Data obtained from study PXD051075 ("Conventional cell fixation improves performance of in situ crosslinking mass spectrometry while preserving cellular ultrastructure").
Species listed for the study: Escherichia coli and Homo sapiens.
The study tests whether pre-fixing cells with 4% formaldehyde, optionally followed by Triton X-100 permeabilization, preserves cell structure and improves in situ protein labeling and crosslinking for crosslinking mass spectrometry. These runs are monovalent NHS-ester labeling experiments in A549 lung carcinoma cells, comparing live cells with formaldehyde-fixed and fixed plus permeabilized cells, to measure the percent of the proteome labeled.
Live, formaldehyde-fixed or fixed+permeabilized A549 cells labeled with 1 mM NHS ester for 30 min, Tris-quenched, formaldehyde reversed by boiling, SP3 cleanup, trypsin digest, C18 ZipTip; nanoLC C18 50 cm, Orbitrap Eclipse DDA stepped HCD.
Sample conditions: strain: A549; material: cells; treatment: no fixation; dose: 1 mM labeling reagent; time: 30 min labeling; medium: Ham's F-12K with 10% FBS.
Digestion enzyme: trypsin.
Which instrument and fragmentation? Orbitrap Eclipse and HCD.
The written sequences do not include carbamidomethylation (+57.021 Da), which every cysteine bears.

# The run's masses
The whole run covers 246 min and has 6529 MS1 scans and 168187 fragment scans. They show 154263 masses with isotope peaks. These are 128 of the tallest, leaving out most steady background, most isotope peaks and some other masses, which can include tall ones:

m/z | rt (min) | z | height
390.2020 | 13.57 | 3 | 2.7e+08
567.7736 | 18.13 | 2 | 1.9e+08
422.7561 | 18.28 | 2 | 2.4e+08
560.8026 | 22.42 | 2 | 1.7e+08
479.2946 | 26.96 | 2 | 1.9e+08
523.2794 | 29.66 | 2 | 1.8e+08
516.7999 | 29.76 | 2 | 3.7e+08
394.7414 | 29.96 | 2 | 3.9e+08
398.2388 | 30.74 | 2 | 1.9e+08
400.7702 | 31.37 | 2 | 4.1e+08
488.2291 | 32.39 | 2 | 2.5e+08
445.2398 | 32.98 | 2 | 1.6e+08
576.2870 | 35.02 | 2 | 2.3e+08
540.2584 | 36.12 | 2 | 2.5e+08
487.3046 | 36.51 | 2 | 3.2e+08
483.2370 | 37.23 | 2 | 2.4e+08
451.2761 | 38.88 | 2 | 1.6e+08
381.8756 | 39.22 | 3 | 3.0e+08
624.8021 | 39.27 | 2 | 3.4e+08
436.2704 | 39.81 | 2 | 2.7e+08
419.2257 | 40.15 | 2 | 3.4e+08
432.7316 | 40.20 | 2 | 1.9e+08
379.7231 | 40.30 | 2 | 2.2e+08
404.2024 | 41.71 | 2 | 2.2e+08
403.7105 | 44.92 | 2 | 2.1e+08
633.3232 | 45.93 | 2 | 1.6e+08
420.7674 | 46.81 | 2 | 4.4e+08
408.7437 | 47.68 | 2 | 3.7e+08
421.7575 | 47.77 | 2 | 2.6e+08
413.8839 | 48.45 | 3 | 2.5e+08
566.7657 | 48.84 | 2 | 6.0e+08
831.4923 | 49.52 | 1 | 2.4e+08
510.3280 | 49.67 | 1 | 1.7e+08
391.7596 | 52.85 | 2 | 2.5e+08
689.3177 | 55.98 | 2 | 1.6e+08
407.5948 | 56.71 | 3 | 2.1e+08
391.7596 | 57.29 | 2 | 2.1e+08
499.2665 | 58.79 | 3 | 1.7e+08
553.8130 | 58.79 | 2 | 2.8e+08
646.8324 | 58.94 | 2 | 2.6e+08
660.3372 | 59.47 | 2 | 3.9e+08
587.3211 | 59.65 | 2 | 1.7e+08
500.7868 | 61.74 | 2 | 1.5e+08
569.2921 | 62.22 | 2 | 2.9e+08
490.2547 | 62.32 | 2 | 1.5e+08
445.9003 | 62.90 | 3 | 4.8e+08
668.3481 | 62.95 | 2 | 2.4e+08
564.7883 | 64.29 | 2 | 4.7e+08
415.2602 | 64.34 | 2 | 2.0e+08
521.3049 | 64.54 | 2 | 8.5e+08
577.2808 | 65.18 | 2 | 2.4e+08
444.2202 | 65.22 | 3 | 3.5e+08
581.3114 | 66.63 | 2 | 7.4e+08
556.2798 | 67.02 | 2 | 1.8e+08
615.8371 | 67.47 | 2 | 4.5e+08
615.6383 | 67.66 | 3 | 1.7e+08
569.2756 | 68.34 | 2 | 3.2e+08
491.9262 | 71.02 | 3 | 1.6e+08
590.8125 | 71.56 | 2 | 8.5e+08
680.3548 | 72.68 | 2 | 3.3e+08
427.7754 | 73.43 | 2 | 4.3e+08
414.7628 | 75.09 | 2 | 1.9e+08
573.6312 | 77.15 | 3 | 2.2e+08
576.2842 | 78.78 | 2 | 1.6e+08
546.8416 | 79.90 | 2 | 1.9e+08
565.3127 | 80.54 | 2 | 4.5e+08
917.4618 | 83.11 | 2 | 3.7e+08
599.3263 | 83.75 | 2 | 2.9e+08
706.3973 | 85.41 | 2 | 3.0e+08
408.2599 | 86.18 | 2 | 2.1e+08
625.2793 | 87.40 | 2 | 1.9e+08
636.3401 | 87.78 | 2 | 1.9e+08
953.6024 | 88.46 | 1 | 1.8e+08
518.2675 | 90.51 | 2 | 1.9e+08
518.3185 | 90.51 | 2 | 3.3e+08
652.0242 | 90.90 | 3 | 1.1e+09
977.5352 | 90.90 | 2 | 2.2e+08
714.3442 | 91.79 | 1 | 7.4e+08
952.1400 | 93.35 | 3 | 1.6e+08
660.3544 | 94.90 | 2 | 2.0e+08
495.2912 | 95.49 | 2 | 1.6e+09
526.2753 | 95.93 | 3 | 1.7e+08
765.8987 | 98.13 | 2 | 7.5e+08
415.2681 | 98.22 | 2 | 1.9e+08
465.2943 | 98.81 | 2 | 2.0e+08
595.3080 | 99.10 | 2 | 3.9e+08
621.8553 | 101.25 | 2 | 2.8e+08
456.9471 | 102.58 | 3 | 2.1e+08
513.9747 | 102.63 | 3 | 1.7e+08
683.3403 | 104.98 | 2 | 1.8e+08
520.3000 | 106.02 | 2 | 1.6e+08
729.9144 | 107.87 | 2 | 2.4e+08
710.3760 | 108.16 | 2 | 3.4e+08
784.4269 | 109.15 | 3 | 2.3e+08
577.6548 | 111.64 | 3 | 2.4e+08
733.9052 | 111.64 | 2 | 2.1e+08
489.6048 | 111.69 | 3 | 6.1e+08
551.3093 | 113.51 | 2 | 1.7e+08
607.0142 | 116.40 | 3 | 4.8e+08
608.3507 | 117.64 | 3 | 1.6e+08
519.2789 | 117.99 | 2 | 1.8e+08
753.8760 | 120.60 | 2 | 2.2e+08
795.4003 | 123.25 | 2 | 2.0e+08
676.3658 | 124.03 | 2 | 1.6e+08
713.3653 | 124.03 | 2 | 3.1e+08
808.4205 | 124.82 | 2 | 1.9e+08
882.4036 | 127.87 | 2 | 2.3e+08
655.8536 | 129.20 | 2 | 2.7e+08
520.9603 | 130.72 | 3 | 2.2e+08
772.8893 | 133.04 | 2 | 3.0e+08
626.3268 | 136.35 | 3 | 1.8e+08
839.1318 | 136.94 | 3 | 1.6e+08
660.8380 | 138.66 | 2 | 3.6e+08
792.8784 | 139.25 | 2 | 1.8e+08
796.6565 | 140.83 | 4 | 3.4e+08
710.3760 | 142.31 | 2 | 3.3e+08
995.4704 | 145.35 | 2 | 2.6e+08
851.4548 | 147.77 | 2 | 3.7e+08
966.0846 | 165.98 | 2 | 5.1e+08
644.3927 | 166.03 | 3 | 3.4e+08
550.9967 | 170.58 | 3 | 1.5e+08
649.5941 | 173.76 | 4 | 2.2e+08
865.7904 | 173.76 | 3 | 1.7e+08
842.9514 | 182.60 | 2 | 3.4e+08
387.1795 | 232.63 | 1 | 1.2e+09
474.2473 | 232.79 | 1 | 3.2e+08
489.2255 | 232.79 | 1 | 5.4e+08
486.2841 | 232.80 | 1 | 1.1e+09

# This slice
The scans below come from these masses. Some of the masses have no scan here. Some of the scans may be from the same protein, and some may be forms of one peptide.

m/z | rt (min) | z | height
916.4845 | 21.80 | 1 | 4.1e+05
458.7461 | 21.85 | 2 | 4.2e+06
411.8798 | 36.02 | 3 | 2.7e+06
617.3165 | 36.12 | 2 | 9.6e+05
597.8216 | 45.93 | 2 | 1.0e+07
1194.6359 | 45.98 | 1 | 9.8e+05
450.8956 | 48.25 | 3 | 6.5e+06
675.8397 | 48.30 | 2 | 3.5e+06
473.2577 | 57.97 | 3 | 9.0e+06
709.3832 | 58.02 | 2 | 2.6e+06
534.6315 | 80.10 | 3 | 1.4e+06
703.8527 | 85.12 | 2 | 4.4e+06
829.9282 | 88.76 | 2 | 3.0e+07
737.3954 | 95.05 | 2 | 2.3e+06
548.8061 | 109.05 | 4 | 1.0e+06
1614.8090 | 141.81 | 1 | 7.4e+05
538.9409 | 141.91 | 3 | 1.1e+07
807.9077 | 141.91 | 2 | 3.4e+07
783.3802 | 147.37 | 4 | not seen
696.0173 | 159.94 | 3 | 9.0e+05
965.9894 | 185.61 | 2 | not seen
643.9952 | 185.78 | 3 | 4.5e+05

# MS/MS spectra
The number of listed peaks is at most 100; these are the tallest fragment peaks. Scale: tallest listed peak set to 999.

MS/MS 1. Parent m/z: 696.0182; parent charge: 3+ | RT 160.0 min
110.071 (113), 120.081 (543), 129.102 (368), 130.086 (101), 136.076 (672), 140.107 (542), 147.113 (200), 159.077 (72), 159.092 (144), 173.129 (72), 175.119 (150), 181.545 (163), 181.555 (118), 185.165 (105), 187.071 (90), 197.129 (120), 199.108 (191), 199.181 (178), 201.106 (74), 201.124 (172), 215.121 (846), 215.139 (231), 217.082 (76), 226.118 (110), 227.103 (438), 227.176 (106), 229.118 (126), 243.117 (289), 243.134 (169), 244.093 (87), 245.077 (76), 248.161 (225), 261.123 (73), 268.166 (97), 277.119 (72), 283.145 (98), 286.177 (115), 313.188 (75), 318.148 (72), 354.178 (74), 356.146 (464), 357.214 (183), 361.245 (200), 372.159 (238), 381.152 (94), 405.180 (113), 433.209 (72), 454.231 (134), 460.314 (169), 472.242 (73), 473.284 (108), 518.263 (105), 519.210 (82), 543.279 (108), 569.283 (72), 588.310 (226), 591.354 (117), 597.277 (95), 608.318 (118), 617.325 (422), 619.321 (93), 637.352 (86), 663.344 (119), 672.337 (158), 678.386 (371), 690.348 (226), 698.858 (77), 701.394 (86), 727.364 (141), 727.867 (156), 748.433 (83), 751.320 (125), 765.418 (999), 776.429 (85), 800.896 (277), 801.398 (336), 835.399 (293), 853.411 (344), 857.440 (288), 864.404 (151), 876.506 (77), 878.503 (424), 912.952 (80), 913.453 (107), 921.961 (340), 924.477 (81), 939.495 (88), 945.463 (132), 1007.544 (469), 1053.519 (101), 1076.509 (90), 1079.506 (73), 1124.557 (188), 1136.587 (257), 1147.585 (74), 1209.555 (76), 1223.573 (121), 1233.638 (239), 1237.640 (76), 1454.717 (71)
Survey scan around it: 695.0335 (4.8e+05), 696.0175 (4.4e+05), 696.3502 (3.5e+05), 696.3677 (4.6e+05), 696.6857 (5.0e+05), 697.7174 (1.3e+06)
Annotation: {"y1 +K": 147.113, "y2 +T": 248.161, "y3 +L": 361.245, "y4 +V": 460.314, "y5 +M": 591.354, "y6 +S": 678.386, "y7 +S": 765.418, "y8 +I": 878.503, "y9 +E": 1007.544, "y10 +E": 1136.587, "y11 +P": 1233.638, "y11++": 617.325, "y12++ +Y": 698.858, "b2 +GE": 187.071, "b4 +TK[Propionyl]": 472.242, "b5 +A": 543.279, "b6 +F": 690.348, "b7 +Y": 853.411, "b9 +PE": 1079.506, "y1-H2O": 129.102, "y1-NH3": 130.086, "y11-H2O++": 608.318, "b4-H2O": 454.231, "b6-H2O": 672.337, "b7-H2O": 835.399, "a2": 159.077, "internal SMV": 318.148, "internal PEE": 356.146, "internal TK[Propionyl]A": 357.214, "internal SSMV": 405.180, "internal YPEE": 519.210, "Imm-F": 120.081, "Imm-Y": 136.076}
What it could be:
  GETK[Propionyl]AFYPEEISSMVLTK - highly likely, 90%
Source protein: Heat shock 70 kDa protein 1A (HSPA1A, P0DMV8)

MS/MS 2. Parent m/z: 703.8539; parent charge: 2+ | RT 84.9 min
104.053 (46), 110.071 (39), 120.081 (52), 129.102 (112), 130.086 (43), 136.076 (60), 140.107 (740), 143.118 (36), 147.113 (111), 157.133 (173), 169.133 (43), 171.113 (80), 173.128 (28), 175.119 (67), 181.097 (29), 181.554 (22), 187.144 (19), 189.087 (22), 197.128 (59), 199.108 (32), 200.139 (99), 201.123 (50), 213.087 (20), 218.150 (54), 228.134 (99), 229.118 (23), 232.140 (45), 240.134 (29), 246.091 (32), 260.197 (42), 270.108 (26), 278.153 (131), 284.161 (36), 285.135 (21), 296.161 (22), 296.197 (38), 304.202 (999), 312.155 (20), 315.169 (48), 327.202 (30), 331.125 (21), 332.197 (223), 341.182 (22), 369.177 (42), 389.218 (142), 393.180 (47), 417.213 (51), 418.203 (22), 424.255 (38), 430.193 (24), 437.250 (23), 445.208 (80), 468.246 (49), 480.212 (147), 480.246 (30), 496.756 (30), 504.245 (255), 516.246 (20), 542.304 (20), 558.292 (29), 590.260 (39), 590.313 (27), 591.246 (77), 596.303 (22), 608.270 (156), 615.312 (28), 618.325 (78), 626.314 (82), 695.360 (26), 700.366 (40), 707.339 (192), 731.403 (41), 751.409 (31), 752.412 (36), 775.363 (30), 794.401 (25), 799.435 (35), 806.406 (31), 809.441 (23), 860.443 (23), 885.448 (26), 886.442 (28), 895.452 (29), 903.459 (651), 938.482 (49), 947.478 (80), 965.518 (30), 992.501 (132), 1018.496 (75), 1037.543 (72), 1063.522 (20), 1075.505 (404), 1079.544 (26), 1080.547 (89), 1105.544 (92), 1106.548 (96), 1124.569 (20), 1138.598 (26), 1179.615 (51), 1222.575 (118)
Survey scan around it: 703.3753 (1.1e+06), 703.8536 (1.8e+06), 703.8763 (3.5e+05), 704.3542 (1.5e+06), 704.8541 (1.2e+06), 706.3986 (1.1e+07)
Annotation: {"y1 +K": 147.113, "y2 +M": 278.153, "y3 +D": 393.180, "y4 +S": 480.212, "y5 +Q": 608.270, "y6 +V": 707.339, "y7 +V": 806.406, "y8 +P": 903.459, "y9 +D": 1018.496, "y10 +G": 1075.505, "y11 +F": 1222.575, "b2 +K[Propionyl]F": 332.197, "b3 +G": 389.218, "b4 +D": 504.245, "b6 +PV": 700.366, "b7 +V": 799.435, "y1-H2O": 129.102, "y1-NH3": 130.086, "y5-H2O": 590.260, "y5-NH3": 591.246, "y8-H2O": 885.448, "y8-NH3": 886.442, "b2-NH3": 315.169, "a1": 157.133, "a2": 304.202, "internal PV-CO": 169.133, "internal PV": 197.128, "internal VQ-CO": 200.139, "internal DP": 213.087, "internal VQ": 228.134, "internal GDP": 270.108, "internal PVV": 296.197, "internal DPV": 312.155, "internal VVQ": 327.202, "internal QSD": 331.125, "internal GDPV": 369.177, "internal PVVQ": 424.255, "internal VQSD": 430.193, "internal PVVQSD": 626.314, "Imm-M": 104.053, "Imm-F": 120.081}
What it could be:
  K[Propionyl]FGDPVVQSDMK - highly likely, 90%
Source protein: Heat shock 70 kDa protein 1A (HSPA1A, P0DMV8)

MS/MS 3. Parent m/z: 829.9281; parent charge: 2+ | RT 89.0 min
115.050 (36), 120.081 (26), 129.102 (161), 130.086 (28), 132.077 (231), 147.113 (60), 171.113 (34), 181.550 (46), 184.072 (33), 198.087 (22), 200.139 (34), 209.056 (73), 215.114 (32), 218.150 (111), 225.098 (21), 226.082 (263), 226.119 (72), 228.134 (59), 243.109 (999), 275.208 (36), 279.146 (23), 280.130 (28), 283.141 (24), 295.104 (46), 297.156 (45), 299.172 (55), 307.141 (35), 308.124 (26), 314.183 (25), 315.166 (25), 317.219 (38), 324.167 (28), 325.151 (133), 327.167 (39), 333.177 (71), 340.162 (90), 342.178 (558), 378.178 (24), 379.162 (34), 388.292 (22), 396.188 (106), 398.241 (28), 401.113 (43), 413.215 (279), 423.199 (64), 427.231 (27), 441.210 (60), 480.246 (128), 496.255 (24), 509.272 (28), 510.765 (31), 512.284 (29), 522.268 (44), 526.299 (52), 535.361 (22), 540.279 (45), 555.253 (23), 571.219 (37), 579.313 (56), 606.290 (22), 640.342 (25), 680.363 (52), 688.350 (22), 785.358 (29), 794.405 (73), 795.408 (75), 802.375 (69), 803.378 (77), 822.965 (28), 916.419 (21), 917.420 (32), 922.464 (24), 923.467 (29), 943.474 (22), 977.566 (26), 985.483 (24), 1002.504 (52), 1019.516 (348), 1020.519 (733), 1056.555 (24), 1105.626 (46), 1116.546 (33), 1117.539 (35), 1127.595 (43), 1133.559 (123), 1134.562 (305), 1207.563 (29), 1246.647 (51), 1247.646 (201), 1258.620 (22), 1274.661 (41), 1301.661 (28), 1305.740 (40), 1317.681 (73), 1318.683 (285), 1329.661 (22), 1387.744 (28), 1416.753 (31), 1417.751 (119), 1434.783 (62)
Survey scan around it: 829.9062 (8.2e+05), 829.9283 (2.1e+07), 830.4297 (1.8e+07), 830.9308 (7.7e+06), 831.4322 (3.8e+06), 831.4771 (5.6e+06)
Annotation: {"y1 +K": 147.113, "y2 +A": 218.150, "y3 +D": 333.177, "y4 +F": 480.246, "y5 +V": 579.313, "y6 +T": 680.363, "y7 +N": 794.405, "y8 +Q": 922.464, "y9 +P": 1019.516, "y10 +N": 1133.559, "y11 +L": 1246.647, "y12 +A": 1317.681, "y13 +V": 1416.753, "b2 +NQ": 243.109, "b3 +V": 342.178, "b4 +A": 413.215, "b5 +L": 526.299, "b6 +N": 640.342, "y1-H2O": 129.102, "y1-NH3": 130.086, "y2-H2O": 200.139, "y3-H2O": 315.166, "b2-H2O": 225.098, "b2-NH3": 226.082, "b3-H2O": 324.167, "b3-NH3": 325.151, "b4-NH3": 396.188, "b5-NH3": 509.272, "a2": 215.114, "a3": 314.183, "internal VA": 171.113, "internal PQ": 226.119, "internal QV": 228.134, "internal QVA": 299.172, "internal NPQ": 340.162, "internal VALN": 398.241, "internal PQNT": 441.210, "internal PQNTV": 540.279, "Imm-F": 120.081, "y7 13C": 795.408}
What it could be:
  NQVALNPQNTVFDAK - almost certain, 99%
Source protein: Heat shock 70 kDa protein 1A (HSPA1A, P0DMV8)

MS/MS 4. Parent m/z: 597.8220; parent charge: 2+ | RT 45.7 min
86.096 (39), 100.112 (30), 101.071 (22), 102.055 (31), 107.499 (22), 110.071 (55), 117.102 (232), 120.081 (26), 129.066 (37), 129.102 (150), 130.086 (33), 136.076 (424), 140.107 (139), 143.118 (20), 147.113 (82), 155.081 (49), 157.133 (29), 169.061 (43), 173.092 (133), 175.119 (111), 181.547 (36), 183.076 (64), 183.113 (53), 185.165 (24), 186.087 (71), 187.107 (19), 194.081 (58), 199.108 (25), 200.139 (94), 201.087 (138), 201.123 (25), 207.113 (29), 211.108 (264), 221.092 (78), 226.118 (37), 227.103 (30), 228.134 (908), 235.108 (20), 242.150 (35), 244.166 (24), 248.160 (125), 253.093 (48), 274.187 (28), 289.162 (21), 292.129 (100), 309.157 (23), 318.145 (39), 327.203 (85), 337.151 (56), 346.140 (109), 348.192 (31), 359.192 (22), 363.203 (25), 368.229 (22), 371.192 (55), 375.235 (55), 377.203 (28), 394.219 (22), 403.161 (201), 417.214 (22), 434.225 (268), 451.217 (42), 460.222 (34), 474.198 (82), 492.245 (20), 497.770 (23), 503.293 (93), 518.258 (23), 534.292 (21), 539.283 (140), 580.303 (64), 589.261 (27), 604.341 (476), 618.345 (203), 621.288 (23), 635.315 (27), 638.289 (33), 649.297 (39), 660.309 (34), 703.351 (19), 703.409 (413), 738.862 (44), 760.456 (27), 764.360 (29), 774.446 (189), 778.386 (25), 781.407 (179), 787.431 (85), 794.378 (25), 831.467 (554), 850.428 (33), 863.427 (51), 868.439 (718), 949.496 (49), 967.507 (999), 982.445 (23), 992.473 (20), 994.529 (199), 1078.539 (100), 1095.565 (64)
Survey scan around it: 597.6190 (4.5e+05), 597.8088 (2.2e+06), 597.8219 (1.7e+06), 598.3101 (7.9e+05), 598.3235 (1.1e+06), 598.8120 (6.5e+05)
Annotation: {"y1 +K": 147.113, "y2 +T": 248.160, "y3 +E": 377.203, "y4 +G": 434.225, "y5 +K[Propionyl]": 618.345, "y6 +Y": 781.407, "y7 +S": 868.439, "y8 +V": 967.507, "y9 +Q": 1095.565, "b2 +VQ": 228.134, "b3 +V": 327.203, "y1-H2O": 129.102, "y1-NH3": 130.086, "y3-H2O": 359.192, "y7-H2O": 850.428, "y8-H2O": 949.496, "y9-NH3": 1078.539, "y9-H2O++": 539.283, "b2-NH3": 211.108, "a2": 200.139, "internal VS": 187.107, "internal K[Propionyl]G": 242.150, "internal YK[Propionyl]": 348.192, "internal K[Propionyl]GE": 371.192, "internal SYK[Propionyl]G": 492.245, "internal VSYK[Propionyl]": 534.292, "Imm-Q": 101.071, "Imm-E": 102.055, "Imm-Y": 136.076}
What it could be:
  VQVSYK[Propionyl]GETK - highly likely, 90%
Source protein: Heat shock 70 kDa protein 1A (HSPA1A, P0DMV8)

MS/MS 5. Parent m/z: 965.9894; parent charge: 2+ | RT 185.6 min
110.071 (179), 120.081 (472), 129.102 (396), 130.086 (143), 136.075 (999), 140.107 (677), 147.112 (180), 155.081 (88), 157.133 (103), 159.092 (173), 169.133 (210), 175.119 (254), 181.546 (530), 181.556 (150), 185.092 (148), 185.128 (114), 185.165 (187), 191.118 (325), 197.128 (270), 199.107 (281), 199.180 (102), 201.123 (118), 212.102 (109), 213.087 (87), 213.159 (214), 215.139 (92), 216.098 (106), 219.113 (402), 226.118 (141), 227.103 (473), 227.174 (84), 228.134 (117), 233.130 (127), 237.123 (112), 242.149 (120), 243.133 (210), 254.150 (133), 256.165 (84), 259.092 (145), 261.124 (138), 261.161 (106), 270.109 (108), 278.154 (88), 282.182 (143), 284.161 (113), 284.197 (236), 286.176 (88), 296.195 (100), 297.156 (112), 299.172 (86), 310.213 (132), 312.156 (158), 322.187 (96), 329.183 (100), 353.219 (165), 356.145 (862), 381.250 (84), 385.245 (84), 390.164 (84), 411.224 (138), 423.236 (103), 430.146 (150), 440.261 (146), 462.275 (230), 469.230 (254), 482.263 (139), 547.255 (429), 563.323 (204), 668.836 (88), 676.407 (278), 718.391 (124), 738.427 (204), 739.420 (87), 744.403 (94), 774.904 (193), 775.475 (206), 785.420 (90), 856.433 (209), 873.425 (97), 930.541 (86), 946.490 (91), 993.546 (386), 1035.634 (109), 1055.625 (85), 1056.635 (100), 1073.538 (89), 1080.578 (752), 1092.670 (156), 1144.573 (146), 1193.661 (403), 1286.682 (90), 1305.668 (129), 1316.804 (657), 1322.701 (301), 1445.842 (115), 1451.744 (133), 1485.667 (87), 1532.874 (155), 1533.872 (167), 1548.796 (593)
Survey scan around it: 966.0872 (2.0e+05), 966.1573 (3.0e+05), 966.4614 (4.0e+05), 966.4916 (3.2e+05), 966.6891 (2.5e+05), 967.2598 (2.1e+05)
Annotation: {"y1 +K": 147.112, "y2 +M": 278.154, "y3 +K[Propionyl]": 462.275, "y4 +T": 563.323, "y5 +L": 676.407, "y6 +V": 775.475, "y8 +SM": 993.546, "y9 +S": 1080.578, "y10 +I": 1193.661, "y11 +E": 1322.701, "y12 +E": 1451.744, "y13 +P": 1548.796, "y13++": 774.904, "y14++ +Y": 856.433, "b2 +AF": 219.113, "y1-H2O": 129.102, "y1-NH3": 130.086, "y2-NH3": 261.124, "y11-NH3": 1305.668, "a2": 191.118, "internal PEE": 356.145, "internal YPE": 390.164, "internal PEEI": 469.230, "Imm-F": 120.081, "Imm-Y": 136.075}
What it could be:
  AFYPEEISSMVLTK[Propionyl]MK selected as M+1 - highly likely, 90%
Source protein: Heat shock 70 kDa protein 1A (HSPA1A, P0DMV8)

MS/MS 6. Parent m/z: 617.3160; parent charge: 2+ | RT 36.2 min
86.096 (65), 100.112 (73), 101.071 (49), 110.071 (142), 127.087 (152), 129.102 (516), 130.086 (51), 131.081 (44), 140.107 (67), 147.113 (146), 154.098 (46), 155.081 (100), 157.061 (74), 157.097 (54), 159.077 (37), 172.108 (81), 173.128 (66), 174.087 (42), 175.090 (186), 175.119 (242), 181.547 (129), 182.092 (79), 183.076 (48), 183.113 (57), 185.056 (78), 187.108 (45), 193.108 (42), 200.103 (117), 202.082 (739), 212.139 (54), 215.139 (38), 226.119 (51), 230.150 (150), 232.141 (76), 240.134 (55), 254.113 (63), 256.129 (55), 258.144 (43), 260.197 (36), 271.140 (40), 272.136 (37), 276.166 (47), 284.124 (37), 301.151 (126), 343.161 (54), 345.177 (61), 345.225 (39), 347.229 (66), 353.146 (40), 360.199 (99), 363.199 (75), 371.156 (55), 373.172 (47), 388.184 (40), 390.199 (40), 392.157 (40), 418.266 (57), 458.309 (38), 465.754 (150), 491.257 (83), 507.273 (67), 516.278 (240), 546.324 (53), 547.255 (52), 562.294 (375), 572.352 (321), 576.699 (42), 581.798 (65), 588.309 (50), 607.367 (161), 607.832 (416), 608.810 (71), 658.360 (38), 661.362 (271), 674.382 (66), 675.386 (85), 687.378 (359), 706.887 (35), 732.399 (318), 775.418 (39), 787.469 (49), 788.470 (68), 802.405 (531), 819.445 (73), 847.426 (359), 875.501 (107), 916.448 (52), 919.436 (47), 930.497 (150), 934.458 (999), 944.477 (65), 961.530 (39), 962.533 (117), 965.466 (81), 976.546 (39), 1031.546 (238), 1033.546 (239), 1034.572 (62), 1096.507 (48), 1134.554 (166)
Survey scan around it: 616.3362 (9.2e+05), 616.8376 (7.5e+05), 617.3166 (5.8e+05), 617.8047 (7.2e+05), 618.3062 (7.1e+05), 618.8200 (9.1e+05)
Annotation: {"y1 +R": 175.119, "y2 +G": 232.141, "y3 +L": 345.225, "y4 +L": 458.309, "y5 +N": 572.352, "y6 +N[Deamidated]": 687.378, "y7 +D": 802.405, "y8 +K": 930.497, "y8++": 465.754, "y9 +T": 1031.546, "y9++": 516.278, "y10++ +M": 581.798, "b5": 547.255, "y9-H2O++": 507.273, "a2": 175.090, "internal N[Deamidated]NL": 343.161, "internal TKD": 345.177, "Imm-L/I": 86.096}
What it could be:
  AMTKDN[Deamidated]NLLGR - almost certain, 98%
Source protein: Heat shock 70 kDa protein 1A (HSPA1A, P0DMV8) (or a close relative)

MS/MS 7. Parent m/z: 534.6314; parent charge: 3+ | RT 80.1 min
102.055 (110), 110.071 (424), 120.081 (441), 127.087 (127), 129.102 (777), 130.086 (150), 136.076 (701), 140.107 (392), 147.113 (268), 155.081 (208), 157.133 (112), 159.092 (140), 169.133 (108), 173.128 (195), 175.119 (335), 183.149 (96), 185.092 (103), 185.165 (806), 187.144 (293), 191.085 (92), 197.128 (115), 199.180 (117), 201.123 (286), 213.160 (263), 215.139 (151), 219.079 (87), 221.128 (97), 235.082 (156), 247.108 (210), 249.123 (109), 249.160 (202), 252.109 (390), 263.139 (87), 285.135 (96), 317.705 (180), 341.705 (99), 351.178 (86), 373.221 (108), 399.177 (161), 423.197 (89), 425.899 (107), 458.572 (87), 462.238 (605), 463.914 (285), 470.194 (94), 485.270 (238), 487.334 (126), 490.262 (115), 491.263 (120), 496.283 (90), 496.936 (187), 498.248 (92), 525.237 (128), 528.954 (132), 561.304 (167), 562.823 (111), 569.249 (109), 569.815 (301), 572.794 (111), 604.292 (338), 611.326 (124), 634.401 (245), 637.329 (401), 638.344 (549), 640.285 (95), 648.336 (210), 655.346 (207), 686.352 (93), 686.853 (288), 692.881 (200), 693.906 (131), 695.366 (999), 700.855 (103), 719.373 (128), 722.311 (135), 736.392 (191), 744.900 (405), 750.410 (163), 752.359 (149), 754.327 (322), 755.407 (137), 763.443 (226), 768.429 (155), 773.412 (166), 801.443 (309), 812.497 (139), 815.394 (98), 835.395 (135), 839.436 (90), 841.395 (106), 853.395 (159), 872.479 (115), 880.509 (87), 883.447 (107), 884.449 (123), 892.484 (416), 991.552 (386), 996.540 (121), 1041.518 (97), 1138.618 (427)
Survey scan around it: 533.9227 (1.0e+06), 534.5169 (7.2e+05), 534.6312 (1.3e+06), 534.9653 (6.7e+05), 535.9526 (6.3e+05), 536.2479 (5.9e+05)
Annotation: {"y1 +K": 147.113, "y3 +K[Propionyl]R": 487.334, "y4 +F": 634.401, "y4++": 317.705, "y5 +E": 763.443, "y6 +E": 892.484, "y7 +V": 991.552, "y7++": 496.283, "y8 +F": 1138.618, "y8++": 569.815, "y9++ +H": 638.344, "y9+++": 425.899, "y10++ +N": 695.366, "y10+++": 463.914, "y11++ +V": 744.900, "y11+++": 496.936, "b2 +LV": 213.160, "b5 +NHF": 611.326, "b7 +VE": 839.436, "y1-H2O": 129.102, "y1-NH3": 130.086, "y5-H2O++": 373.221, "y8-NH3++": 561.304, "y10-H2O++": 686.352, "y10-NH3++": 686.853, "y11-NH3++": 736.392, "a2": 185.165, "prec-NH3+++": 528.954, "prec++": 801.443, "internal VNH": 351.178, "internal NHF": 399.177, "internal VNHF": 498.248, "Imm-E": 102.055, "Imm-H": 110.071, "Imm-F": 120.081}
What it could be:
  LVNHFVEEFK[Propionyl]RK - highly likely, 85%
Source protein: Heat shock 70 kDa protein 1A (HSPA1A, P0DMV8)

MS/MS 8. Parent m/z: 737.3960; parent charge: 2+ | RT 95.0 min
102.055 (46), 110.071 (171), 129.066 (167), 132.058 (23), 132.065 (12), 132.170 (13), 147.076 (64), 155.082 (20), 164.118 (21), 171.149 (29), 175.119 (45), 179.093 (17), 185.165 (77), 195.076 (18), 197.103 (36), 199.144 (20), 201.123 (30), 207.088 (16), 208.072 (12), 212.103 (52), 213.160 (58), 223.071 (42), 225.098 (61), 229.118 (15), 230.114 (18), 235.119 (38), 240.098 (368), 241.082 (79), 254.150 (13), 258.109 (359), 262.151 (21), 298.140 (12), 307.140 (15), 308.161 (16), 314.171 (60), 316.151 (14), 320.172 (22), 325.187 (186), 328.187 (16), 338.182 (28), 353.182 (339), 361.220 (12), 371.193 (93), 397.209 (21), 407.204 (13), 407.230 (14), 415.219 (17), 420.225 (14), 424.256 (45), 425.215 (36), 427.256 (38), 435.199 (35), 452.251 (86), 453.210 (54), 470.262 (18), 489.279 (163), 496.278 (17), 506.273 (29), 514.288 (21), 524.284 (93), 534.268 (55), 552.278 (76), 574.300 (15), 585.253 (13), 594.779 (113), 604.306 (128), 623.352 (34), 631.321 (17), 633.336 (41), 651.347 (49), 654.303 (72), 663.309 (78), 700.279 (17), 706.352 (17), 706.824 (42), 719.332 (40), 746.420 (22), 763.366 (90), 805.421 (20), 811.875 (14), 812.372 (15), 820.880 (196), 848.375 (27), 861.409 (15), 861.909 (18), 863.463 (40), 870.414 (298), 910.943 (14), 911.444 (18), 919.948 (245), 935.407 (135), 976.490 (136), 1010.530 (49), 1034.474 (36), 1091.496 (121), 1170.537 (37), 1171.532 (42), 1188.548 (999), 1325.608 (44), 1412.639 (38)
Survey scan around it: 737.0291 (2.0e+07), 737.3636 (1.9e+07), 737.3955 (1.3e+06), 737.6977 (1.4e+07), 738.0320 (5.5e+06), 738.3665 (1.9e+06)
Annotation: {"y1 +R": 175.119, "y6": 863.463, "y7 +F": 1010.530, "y8++ +H": 574.300, "y9++ +N": 631.321, "b2 +LV": 213.160, "b7++": 420.225, "y3-NH3": 489.279, "a2": 185.165, "Imm-E": 102.055, "Imm-H": 110.071}
What it could be:
  LVNHFVEEFK[Propionyl]R - less likely, 35%
Source protein: Heat shock 70 kDa protein 1A (HSPA1A, P0DMV8), if the peptide is right

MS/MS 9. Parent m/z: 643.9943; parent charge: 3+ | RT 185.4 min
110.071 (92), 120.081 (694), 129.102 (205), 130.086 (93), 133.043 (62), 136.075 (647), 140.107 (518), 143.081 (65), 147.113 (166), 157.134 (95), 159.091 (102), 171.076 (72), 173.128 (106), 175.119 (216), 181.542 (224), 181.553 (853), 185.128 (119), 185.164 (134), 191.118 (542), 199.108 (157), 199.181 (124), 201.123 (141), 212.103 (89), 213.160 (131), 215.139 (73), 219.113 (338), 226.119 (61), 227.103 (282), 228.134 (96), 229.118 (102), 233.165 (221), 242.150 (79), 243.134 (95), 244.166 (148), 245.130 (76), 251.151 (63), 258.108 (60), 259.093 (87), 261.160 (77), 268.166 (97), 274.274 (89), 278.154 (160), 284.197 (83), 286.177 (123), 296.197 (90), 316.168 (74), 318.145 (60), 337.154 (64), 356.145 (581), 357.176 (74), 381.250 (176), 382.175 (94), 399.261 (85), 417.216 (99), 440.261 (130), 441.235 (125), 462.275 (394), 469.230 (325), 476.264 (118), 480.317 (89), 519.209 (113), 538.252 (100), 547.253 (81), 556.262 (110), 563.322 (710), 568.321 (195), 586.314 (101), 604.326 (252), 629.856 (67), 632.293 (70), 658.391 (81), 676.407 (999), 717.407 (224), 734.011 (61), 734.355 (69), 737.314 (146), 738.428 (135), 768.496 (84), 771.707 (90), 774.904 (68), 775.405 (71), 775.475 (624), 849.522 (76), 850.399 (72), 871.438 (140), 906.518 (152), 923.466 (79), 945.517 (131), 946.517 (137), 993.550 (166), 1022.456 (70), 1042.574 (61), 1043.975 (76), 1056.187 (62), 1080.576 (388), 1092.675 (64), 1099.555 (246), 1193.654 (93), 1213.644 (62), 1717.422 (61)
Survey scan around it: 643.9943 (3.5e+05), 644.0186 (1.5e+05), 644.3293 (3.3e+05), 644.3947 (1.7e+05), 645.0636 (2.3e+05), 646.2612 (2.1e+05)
Annotation: {"y1 +K": 147.113, "y2 +M": 278.154, "y3 +K[Propionyl]": 462.275, "y4 +T": 563.322, "y5 +L": 676.407, "y6 +V": 775.475, "y7 +M": 906.518, "y8 +S": 993.550, "y9 +S": 1080.576, "y10 +I": 1193.654, "y13++ +PEE": 774.904, "b2 +AF": 219.113, "b3 +Y": 382.175, "b6 +PEE": 737.314, "b7 +I": 850.399, "y1-H2O": 129.102, "y1-NH3": 130.086, "y5-H2O": 658.391, "a2": 191.118, "internal PEE": 356.145, "internal LTK[Propionyl]-H2O": 381.250, "internal LTK[Propionyl]": 399.261, "internal TK[Propionyl]M": 417.216, "internal PEEI": 469.230, "internal YPEE": 519.209, "internal PEEIS": 556.262, "Imm-F": 120.081, "Imm-Y": 136.075, "y13++ 13C": 775.405}
What it could be:
  AFYPEEISSMVLTK[Propionyl]MK - highly likely, 90%
Source protein: Heat shock 70 kDa protein 1A (HSPA1A, P0DMV8)

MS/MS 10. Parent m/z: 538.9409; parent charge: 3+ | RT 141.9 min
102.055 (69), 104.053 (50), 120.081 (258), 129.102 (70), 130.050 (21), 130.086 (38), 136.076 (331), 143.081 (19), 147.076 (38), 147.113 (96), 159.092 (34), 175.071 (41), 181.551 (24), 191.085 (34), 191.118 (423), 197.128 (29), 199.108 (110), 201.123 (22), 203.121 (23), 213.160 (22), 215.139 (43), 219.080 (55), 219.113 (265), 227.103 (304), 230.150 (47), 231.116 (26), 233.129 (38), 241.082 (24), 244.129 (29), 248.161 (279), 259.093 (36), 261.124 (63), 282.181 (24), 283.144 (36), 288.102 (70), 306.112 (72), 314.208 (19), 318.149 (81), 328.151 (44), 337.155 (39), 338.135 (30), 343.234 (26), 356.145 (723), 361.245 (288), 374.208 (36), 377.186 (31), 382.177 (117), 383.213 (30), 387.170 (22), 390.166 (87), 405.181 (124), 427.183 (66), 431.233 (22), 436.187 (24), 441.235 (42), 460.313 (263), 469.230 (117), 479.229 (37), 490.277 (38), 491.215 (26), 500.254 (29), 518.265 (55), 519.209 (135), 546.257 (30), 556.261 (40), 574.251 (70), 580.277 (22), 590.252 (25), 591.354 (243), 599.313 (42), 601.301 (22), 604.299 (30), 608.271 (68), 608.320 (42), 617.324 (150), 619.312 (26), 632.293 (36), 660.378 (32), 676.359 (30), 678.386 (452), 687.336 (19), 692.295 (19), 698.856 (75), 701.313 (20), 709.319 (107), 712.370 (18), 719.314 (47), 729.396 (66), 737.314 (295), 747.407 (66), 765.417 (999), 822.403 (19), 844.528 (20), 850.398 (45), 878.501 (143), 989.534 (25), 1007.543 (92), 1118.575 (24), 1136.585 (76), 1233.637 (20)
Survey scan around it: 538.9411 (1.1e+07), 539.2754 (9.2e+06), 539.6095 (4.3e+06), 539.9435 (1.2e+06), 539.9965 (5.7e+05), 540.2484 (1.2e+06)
Relative to scan 9, this peptide measures about 315.16 Da lighter. Shared peaks include scan 9's b2, b3, b6, b7 and y1. Moved by the same mass: that scan's y4 to 248.161 (y2 here), y5 to 361.245 (y3 here), y6 to 460.313 (y4 here), y7 to 591.354 (y5 here), y8 to 678.386 (y6 here).
Annotation: {"y1 +K": 147.113, "y2 +T": 248.161, "y3 +L": 361.245, "y4 +V": 460.313, "y5 +M": 591.354, "y6 +S": 678.386, "y7 +S": 765.417, "y7++": 383.213, "y8 +I": 878.501, "y9 +E": 1007.543, "y10 +E": 1136.585, "y11 +P": 1233.637, "y11++": 617.324, "y12++ +Y": 698.856, "b2 +AF": 219.113, "b3 +Y": 382.177, "b4 +P": 479.229, "b5 +E": 608.271, "b6 +E": 737.314, "b7 +I": 850.398, "y1-H2O": 129.102, "y1-NH3": 130.086, "y2-H2O": 230.150, "y3-H2O": 343.234, "y6-H2O": 660.378, "y7-H2O": 747.407, "y7-H2O++": 374.208, "y9-H2O": 989.534, "y10-H2O": 1118.575, "y11-H2O++": 608.320, "a2": 191.118, "a5": 580.277, "a6": 709.319, "a7": 822.403, "internal SS-CO": 147.076, "internal SS": 175.071, "internal SM-CO": 191.085, "internal LT-H2O": 197.128, "internal PE-CO": 199.108, "internal IS": 201.123, "internal MV-CO": 203.121, "internal VL": 213.160, "internal LT": 215.139, "internal SM": 219.080, "internal PE": 227.103, "internal MV": 231.116, "internal YP-CO": 233.129, "internal EE-H2O": 241.082, "internal EE": 259.093, "internal YP": 261.124, "internal SSM-H2O": 288.102, "internal SSM": 306.112, "internal VLT": 314.208, "internal SMV": 318.149, "internal PEE-H2O": 338.135, "internal PEE": 356.145, "internal YPE": 390.166, "internal SSMV": 405.181, "internal SMVL": 431.233, "internal PEEI": 469.230, "internal YPEE": 519.209, "internal PEEIS": 556.261, "Imm-E": 102.055, "Imm-M": 104.053, "Imm-F": 120.081, "Imm-Y": 136.076}
What it could be:
  AFYPEEISSMVLTK - almost certain, 99%
Source protein: Heat shock 70 kDa protein 1A (HSPA1A, P0DMV8) (or a close relative)

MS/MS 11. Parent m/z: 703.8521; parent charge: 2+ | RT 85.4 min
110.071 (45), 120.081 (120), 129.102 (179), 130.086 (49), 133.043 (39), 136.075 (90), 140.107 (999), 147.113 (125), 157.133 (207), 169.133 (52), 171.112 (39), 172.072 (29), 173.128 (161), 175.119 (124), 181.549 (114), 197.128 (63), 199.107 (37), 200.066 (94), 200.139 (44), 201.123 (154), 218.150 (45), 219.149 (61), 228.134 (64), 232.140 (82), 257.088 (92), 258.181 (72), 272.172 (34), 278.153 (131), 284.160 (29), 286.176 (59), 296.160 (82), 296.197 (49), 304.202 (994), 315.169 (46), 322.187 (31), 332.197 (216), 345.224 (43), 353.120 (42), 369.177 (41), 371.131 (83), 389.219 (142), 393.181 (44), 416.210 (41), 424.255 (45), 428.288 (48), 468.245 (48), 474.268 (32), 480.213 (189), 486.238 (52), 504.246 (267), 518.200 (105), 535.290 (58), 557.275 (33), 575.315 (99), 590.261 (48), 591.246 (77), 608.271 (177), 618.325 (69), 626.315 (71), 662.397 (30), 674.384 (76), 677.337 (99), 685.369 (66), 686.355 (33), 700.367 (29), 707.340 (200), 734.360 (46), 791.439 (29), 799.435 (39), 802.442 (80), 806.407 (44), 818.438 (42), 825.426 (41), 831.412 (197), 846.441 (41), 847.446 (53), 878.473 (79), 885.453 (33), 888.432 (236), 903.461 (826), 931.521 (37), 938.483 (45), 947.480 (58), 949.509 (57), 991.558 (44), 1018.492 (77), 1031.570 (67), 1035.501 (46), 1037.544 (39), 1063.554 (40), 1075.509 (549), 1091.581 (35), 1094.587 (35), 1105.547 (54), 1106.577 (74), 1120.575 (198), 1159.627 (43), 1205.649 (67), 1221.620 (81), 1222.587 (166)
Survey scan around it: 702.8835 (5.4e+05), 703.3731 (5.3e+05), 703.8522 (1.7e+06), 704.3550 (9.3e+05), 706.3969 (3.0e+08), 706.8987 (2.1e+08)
The same precursor as scan 2. Recurring here: that scan's y4, y5, y6, y7, y8, y9, y10 and y11.
Annotation: {"y1 +K": 147.113, "y2 +M": 278.153, "y3 +D": 393.181, "y4 +S": 480.213, "y5 +Q": 608.271, "y6 +V": 707.340, "y7 +V": 806.407, "y8 +P": 903.461, "y9 +D": 1018.492, "y10 +G": 1075.509, "y11 +F": 1222.587, "b2 +K[Propionyl]F": 332.197, "b3 +G": 389.219, "b4 +D": 504.246, "b6 +PV": 700.367, "b7 +V": 799.435, "y1-H2O": 129.102, "y1-NH3": 130.086, "y5-H2O": 590.261, "y5-NH3": 591.246, "y8-H2O": 885.453, "b2-NH3": 315.169, "b4-H2O": 486.238, "a1": 157.133, "a2": 304.202, "internal PV-CO": 169.133, "internal PV": 197.128, "internal VQ-CO": 200.139, "internal VQ": 228.134, "internal PVV": 296.197, "internal GDPV": 369.177, "internal PVVQ": 424.255, "internal PVVQSD": 626.315, "Imm-F": 120.081}
What it could be:
  K[Propionyl]FGDPVVQSDMK - highly likely, 90%
Source protein: Heat shock 70 kDa protein 1A (HSPA1A, P0DMV8)

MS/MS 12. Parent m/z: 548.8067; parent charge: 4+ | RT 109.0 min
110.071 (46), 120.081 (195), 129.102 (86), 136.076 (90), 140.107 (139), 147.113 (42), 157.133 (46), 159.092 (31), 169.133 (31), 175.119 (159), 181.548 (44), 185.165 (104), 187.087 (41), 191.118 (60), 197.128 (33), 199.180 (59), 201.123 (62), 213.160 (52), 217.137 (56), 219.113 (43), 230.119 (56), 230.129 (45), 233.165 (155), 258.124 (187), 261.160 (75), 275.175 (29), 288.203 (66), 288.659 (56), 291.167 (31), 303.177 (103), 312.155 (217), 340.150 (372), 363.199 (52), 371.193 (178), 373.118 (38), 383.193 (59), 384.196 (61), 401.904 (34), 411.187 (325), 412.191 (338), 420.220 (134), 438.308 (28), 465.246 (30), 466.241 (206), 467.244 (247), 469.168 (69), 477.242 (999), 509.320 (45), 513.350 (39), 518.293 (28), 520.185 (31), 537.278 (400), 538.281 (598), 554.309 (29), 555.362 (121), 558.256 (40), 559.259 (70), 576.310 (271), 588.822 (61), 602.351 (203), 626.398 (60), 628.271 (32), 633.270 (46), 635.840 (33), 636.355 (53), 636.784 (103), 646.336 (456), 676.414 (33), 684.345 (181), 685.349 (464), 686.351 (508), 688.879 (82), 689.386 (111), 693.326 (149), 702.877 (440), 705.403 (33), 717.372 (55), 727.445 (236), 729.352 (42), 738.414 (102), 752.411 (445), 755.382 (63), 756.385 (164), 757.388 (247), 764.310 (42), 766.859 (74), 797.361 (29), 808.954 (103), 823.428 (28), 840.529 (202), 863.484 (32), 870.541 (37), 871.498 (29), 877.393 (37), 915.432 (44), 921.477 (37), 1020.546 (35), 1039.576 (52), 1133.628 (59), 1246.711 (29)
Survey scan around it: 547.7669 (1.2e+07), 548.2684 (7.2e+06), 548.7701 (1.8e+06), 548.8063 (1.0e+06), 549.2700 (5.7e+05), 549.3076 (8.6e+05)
Annotation: {"y1 +R": 175.119, "y3 +ST": 363.199, "y4 +G": 420.220, "y5 +G": 477.242, "y6 +V": 576.310, "y6++": 288.659, "b3 +DAK[Propionyl]": 371.193, "b9": 1039.576, "b10++ +H": 588.822, "b11++ +D": 646.336, "b12++ +L": 702.877, "b13++ +V": 752.411, "b14++ +L": 808.954, "y5-H2O++": 230.119, "internal HDLV": 465.246, "Imm-H": 110.071}
What it could be:
  DAK[Propionyl]LDKAQIHDLVLVGGSTR - highly likely, 85%
Source protein: Heat shock 70 kDa protein 1A (HSPA1A, P0DMV8)

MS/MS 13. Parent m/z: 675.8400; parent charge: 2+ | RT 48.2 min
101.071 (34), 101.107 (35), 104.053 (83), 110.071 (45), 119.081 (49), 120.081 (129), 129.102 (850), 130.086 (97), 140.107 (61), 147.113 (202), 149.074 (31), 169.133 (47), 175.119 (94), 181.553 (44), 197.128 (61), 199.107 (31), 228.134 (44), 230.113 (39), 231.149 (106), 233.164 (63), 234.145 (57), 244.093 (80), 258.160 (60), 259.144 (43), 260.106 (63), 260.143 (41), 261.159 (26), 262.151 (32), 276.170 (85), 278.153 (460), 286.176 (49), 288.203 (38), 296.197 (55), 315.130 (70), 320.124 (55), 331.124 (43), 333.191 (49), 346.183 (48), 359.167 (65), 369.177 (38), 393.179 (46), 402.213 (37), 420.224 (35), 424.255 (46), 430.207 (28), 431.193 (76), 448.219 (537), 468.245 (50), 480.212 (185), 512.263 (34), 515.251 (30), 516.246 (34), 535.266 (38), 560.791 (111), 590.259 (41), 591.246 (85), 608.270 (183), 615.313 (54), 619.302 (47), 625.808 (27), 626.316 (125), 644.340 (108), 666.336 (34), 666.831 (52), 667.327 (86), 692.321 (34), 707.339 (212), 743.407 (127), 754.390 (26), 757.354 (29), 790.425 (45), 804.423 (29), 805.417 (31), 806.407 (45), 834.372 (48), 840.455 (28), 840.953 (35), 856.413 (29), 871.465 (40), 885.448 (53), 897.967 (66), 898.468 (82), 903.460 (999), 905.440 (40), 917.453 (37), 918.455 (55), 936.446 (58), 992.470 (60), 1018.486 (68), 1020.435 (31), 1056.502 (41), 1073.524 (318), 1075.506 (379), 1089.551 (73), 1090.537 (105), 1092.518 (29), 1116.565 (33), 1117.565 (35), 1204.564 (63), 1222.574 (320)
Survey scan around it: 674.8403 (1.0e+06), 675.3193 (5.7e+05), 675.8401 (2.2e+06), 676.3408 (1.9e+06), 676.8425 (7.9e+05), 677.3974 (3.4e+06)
Relative to scan 11, the neutral mass is about 56.02 Da lighter. Shared peaks include that scan's y4, y5, y6, y7, y8, y9, y10 and y11. Shifted by that mass: scan 11's b2 to 276.170, b3 to 333.191, b4 to 448.219, b6 to 644.340, b7 to 743.407.
Annotation: {"y1 +K": 147.113, "y2 +M": 278.153, "y3 +D": 393.179, "y4 +S": 480.212, "y5 +Q": 608.270, "y6 +V": 707.339, "y7 +V": 806.407, "y8 +P": 903.460, "y9 +D": 1018.486, "y10 +G": 1075.506, "y11 +F": 1222.574, "b2 +KF": 276.170, "b3 +G": 333.191, "b4 +D": 448.219, "b6 +PV": 644.340, "b7 +V": 743.407, "b8 +Q": 871.465, "b10 +SD": 1073.524, "b11 +M": 1204.564, "y1-H2O": 129.102, "y1-NH3": 130.086, "y2-H2O": 260.143, "y5-H2O": 590.259, "y5-NH3": 591.246, "y8-H2O": 885.448, "b2-H2O": 258.160, "b2-NH3": 259.144, "b4-H2O": 430.207, "b4-NH3": 431.193, "b10-NH3": 1056.502, "a1": 101.107, "a4": 420.224, "prec-H2O++": 666.831, "prec-NH3++": 667.327, "internal PV-CO": 169.133, "internal PV": 197.128, "internal VQ": 228.134, "internal PVV": 296.197, "internal FGD": 320.124, "internal QSD": 331.124, "internal GDPV": 369.177, "internal PVVQ": 424.255, "internal PVVQSD": 626.316, "Imm-Q": 101.071, "Imm-M": 104.053, "Imm-F": 120.081}
What it could be:
  KFGDPVVQSDMK - almost certain, 99%
Source protein: Heat shock 70 kDa protein 1A (HSPA1A, P0DMV8)

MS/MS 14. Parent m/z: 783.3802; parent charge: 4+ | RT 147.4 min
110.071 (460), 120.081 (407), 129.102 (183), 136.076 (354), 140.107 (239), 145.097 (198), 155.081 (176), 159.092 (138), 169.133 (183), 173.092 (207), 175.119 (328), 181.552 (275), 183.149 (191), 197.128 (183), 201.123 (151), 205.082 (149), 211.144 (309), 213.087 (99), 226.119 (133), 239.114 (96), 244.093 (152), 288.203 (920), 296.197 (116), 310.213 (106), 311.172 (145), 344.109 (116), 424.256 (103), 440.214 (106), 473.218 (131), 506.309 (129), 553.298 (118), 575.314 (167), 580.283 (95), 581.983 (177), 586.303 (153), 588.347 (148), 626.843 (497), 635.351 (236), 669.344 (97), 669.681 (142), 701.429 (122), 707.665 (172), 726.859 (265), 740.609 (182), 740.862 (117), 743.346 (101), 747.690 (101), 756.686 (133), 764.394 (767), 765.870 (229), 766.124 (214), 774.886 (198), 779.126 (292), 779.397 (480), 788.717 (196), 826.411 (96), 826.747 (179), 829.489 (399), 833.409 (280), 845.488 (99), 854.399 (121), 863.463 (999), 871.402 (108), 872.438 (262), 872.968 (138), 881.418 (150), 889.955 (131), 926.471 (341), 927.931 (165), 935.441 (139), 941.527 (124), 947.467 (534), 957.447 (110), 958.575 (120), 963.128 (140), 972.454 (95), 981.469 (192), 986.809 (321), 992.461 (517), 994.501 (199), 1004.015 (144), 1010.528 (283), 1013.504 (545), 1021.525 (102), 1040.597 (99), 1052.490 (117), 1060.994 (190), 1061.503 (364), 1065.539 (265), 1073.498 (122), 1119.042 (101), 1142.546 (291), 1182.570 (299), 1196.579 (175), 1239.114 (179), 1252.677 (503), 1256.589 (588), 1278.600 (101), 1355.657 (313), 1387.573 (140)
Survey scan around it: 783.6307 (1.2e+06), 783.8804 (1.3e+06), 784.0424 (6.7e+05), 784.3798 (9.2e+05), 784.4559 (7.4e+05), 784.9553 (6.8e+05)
Annotation: {"y1 +R": 175.119, "y3 +FK[Propionyl]": 506.309, "y4 +E": 635.351, "y5 +E": 764.394, "y6 +V": 863.463, "y7 +F": 1010.528, "y13+++": 581.983, "y15+++ +FD": 669.344, "y19++": 1182.570, "y19+++": 788.717, "y20++ +L": 1239.114, "y20+++": 826.411, "y24+++": 963.128, "y25+++ +A": 986.809, "b2 +AT": 173.092, "b10": 881.418, "b14": 1387.573, "b18++": 935.441, "b19++ +N": 992.461, "b20++ +H": 1060.994, "b20+++": 707.665, "b21+++ +F": 756.686, "y15-H2O++": 994.501, "b2-H2O": 155.081, "b3-H2O": 226.119, "a2": 145.097, "prec-NH3++++": 779.126, "internal AGD": 244.093, "Imm-H": 110.071, "Imm-F": 120.081, "y15+++ 13C": 669.681, "y20+++ 13C": 826.747, "b20++ 13C": 1061.503}
What it could be:
  ATAGDTHLGGEDFDNRLVNHFVEEFK[Propionyl]R - highly likely, 90%
Source protein: Heat shock 70 kDa protein 1A (HSPA1A, P0DMV8)

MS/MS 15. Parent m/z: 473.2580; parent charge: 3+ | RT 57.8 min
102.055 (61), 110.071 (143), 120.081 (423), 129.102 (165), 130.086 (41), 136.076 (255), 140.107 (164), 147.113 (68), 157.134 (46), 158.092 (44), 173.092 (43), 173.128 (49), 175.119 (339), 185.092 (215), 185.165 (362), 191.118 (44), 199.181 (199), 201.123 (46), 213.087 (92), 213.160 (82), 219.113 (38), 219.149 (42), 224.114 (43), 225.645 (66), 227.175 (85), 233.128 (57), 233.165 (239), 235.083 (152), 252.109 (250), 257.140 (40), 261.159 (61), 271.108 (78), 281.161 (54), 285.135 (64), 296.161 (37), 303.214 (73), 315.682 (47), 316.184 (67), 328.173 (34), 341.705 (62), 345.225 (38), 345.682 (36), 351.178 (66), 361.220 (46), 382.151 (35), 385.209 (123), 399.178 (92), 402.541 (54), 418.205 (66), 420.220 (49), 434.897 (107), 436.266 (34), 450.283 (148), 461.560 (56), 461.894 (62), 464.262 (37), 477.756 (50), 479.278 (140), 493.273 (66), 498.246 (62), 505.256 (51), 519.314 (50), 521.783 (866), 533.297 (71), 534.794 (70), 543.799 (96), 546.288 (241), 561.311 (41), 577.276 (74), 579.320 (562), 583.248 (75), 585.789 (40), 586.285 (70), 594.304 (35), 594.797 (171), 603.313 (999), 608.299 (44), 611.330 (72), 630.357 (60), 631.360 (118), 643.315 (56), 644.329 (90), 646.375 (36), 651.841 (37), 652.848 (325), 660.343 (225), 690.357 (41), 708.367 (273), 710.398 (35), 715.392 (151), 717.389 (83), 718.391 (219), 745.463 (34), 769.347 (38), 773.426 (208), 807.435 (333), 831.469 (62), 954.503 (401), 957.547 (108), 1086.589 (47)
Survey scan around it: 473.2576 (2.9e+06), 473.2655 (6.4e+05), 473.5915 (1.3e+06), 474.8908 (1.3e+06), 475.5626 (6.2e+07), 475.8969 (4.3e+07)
Compared with scan 7, this peptide measures about 184.12 Da lighter. The peaks in common include scan 7's b2 and b5. Shifted by that mass, divided by the ion's charge: scan 7's y3 to 303.214 (y2 here), y4 to 450.283 (y3 here), y4++ to 225.645 (y3++ here), y5 to 579.320 (y4 here), y6 to 708.367 (y5 here).
Annotation: {"y1 +R": 175.119, "y2 +K": 303.214, "y3 +F": 450.283, "y3++": 225.645, "y4 +E": 579.320, "y5 +E": 708.367, "y6 +V": 807.435, "y7 +F": 954.503, "y7++": 477.756, "y8++ +H": 546.288, "y9++ +N": 603.313, "y9+++": 402.541, "y10++ +V": 652.848, "b2 +LV": 213.160, "b4 +NH": 464.262, "b5 +F": 611.330, "b6 +V": 710.398, "b7++ +E": 420.220, "y1-NH3": 158.092, "y4-H2O": 561.311, "y4-H2O++": 281.161, "y5-H2O": 690.357, "y5-H2O++": 345.682, "y9-NH3++": 594.797, "y10-NH3++": 644.329, "b5-NH3": 594.304, "a2": 185.165, "a4": 436.266, "internal NH-CO": 224.114, "internal NH": 252.109, "internal HF-CO": 257.140, "internal HF": 285.135, "internal VNH": 351.178, "internal NHF": 399.178, "internal VNHF": 498.246, "Imm-E": 102.055, "Imm-H": 110.071, "Imm-F": 120.081}
What it could be:
  LVNHFVEEFKR - almost certain, 99%
Source protein: Heat shock 70 kDa protein 1A (HSPA1A, P0DMV8)

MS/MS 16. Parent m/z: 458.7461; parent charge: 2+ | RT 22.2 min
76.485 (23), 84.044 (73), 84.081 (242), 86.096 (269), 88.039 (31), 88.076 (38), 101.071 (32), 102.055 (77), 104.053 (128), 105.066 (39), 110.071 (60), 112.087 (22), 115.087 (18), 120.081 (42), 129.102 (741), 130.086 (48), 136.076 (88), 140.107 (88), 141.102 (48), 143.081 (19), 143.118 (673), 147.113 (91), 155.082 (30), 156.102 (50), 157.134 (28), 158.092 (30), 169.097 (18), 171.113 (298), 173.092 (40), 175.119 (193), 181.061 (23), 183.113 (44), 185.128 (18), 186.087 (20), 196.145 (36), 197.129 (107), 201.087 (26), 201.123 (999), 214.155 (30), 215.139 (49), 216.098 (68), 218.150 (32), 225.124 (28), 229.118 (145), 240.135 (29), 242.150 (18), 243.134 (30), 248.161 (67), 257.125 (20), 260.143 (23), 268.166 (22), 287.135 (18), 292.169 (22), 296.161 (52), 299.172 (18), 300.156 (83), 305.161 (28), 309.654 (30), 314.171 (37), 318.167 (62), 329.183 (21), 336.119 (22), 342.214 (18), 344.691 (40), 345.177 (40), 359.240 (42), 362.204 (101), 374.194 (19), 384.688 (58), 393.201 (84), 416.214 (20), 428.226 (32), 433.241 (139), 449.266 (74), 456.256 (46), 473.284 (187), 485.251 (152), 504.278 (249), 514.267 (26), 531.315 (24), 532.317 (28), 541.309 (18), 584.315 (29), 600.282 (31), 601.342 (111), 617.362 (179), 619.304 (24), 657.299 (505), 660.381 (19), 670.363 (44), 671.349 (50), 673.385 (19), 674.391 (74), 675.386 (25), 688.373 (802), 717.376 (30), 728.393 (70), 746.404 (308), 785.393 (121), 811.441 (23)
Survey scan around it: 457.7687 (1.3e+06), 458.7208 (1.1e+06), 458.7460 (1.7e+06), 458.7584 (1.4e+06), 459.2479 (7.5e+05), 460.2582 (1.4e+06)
Annotation: {"y1 +R": 175.119, "y2 +K[Propionyl]": 359.240, "y3 +N": 473.284, "y4 +Q": 601.342, "y5 +S": 688.373, "y5++": 344.691, "b2 +DI": 229.118, "y1-NH3": 158.092, "y2-NH3": 342.214, "y3-NH3": 456.256, "y4-NH3": 584.315, "y5-H2O": 670.363, "y5-NH3": 671.349, "a1": 88.039, "a2": 201.123, "internal ISQ": 329.183, "Imm-Q-NH3": 84.044, "Imm-L/I": 86.096, "Imm-Q": 101.071, "Imm-R-NH3": 112.087}
What it could be:
  DISQNK[Propionyl]R - highly likely, 90%
Source protein: Heat shock 70 kDa protein 1A (HSPA1A, P0DMV8) (or a close relative)

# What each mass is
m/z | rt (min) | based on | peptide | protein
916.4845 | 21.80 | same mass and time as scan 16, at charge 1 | DISQNK[Propionyl]R | HSPA1A (or a close relative)
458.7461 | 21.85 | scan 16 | DISQNK[Propionyl]R | HSPA1A (or a close relative)
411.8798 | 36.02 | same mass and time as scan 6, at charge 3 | AMTKDN[Deamidated]NLLGR | HSPA1A (or a close relative)
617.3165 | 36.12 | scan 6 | AMTKDN[Deamidated]NLLGR | HSPA1A (or a close relative)
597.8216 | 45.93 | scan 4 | VQVSYK[Propionyl]GETK | HSPA1A
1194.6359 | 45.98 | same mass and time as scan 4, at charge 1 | VQVSYK[Propionyl]GETK | HSPA1A
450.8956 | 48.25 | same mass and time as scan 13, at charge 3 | KFGDPVVQSDMK | HSPA1A
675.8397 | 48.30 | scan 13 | KFGDPVVQSDMK | HSPA1A
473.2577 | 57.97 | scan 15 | LVNHFVEEFKR | HSPA1A
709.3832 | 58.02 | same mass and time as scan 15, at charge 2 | LVNHFVEEFKR | HSPA1A
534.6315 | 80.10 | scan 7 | LVNHFVEEFK[Propionyl]RK | HSPA1A
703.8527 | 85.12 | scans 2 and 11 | K[Propionyl]FGDPVVQSDMK | HSPA1A
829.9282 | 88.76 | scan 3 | NQVALNPQNTVFDAK | HSPA1A
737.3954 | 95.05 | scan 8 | LVNHFVEEFK[Propionyl]R (only a guess) | HSPA1A, if the peptide is right
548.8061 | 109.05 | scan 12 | DAK[Propionyl]LDKAQIHDLVLVGGSTR | HSPA1A
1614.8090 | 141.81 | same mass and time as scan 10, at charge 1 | AFYPEEISSMVLTK | HSPA1A (or a close relative)
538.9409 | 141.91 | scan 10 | AFYPEEISSMVLTK | HSPA1A (or a close relative)
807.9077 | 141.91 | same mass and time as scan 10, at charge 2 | AFYPEEISSMVLTK | HSPA1A (or a close relative)
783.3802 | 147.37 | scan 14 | ATAGDTHLGGEDFDNRLVNHFVEEFK[Propionyl]R | HSPA1A
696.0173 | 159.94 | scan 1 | GETK[Propionyl]AFYPEEISSMVLTK | HSPA1A
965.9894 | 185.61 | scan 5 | AFYPEEISSMVLTK[Propionyl]MK selected as M+1 | HSPA1A
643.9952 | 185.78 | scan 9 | AFYPEEISSMVLTK[Propionyl]MK | HSPA1A

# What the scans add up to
- Scans 1, 2, 3, 4, 5, 6, 7, 9, 10, 11, 12, 13, 14, 15 and 16: 12 peptides of Heat shock 70 kDa protein 1A (HSPA1A, P0DMV8). These scans cover residues 57-71, 77-88, 103-128, 221-248, 252-258, 323-342 and 448-458 of its 641 residues. 3 of the peptides could also come from a close relative. Scan 8 may belong here too.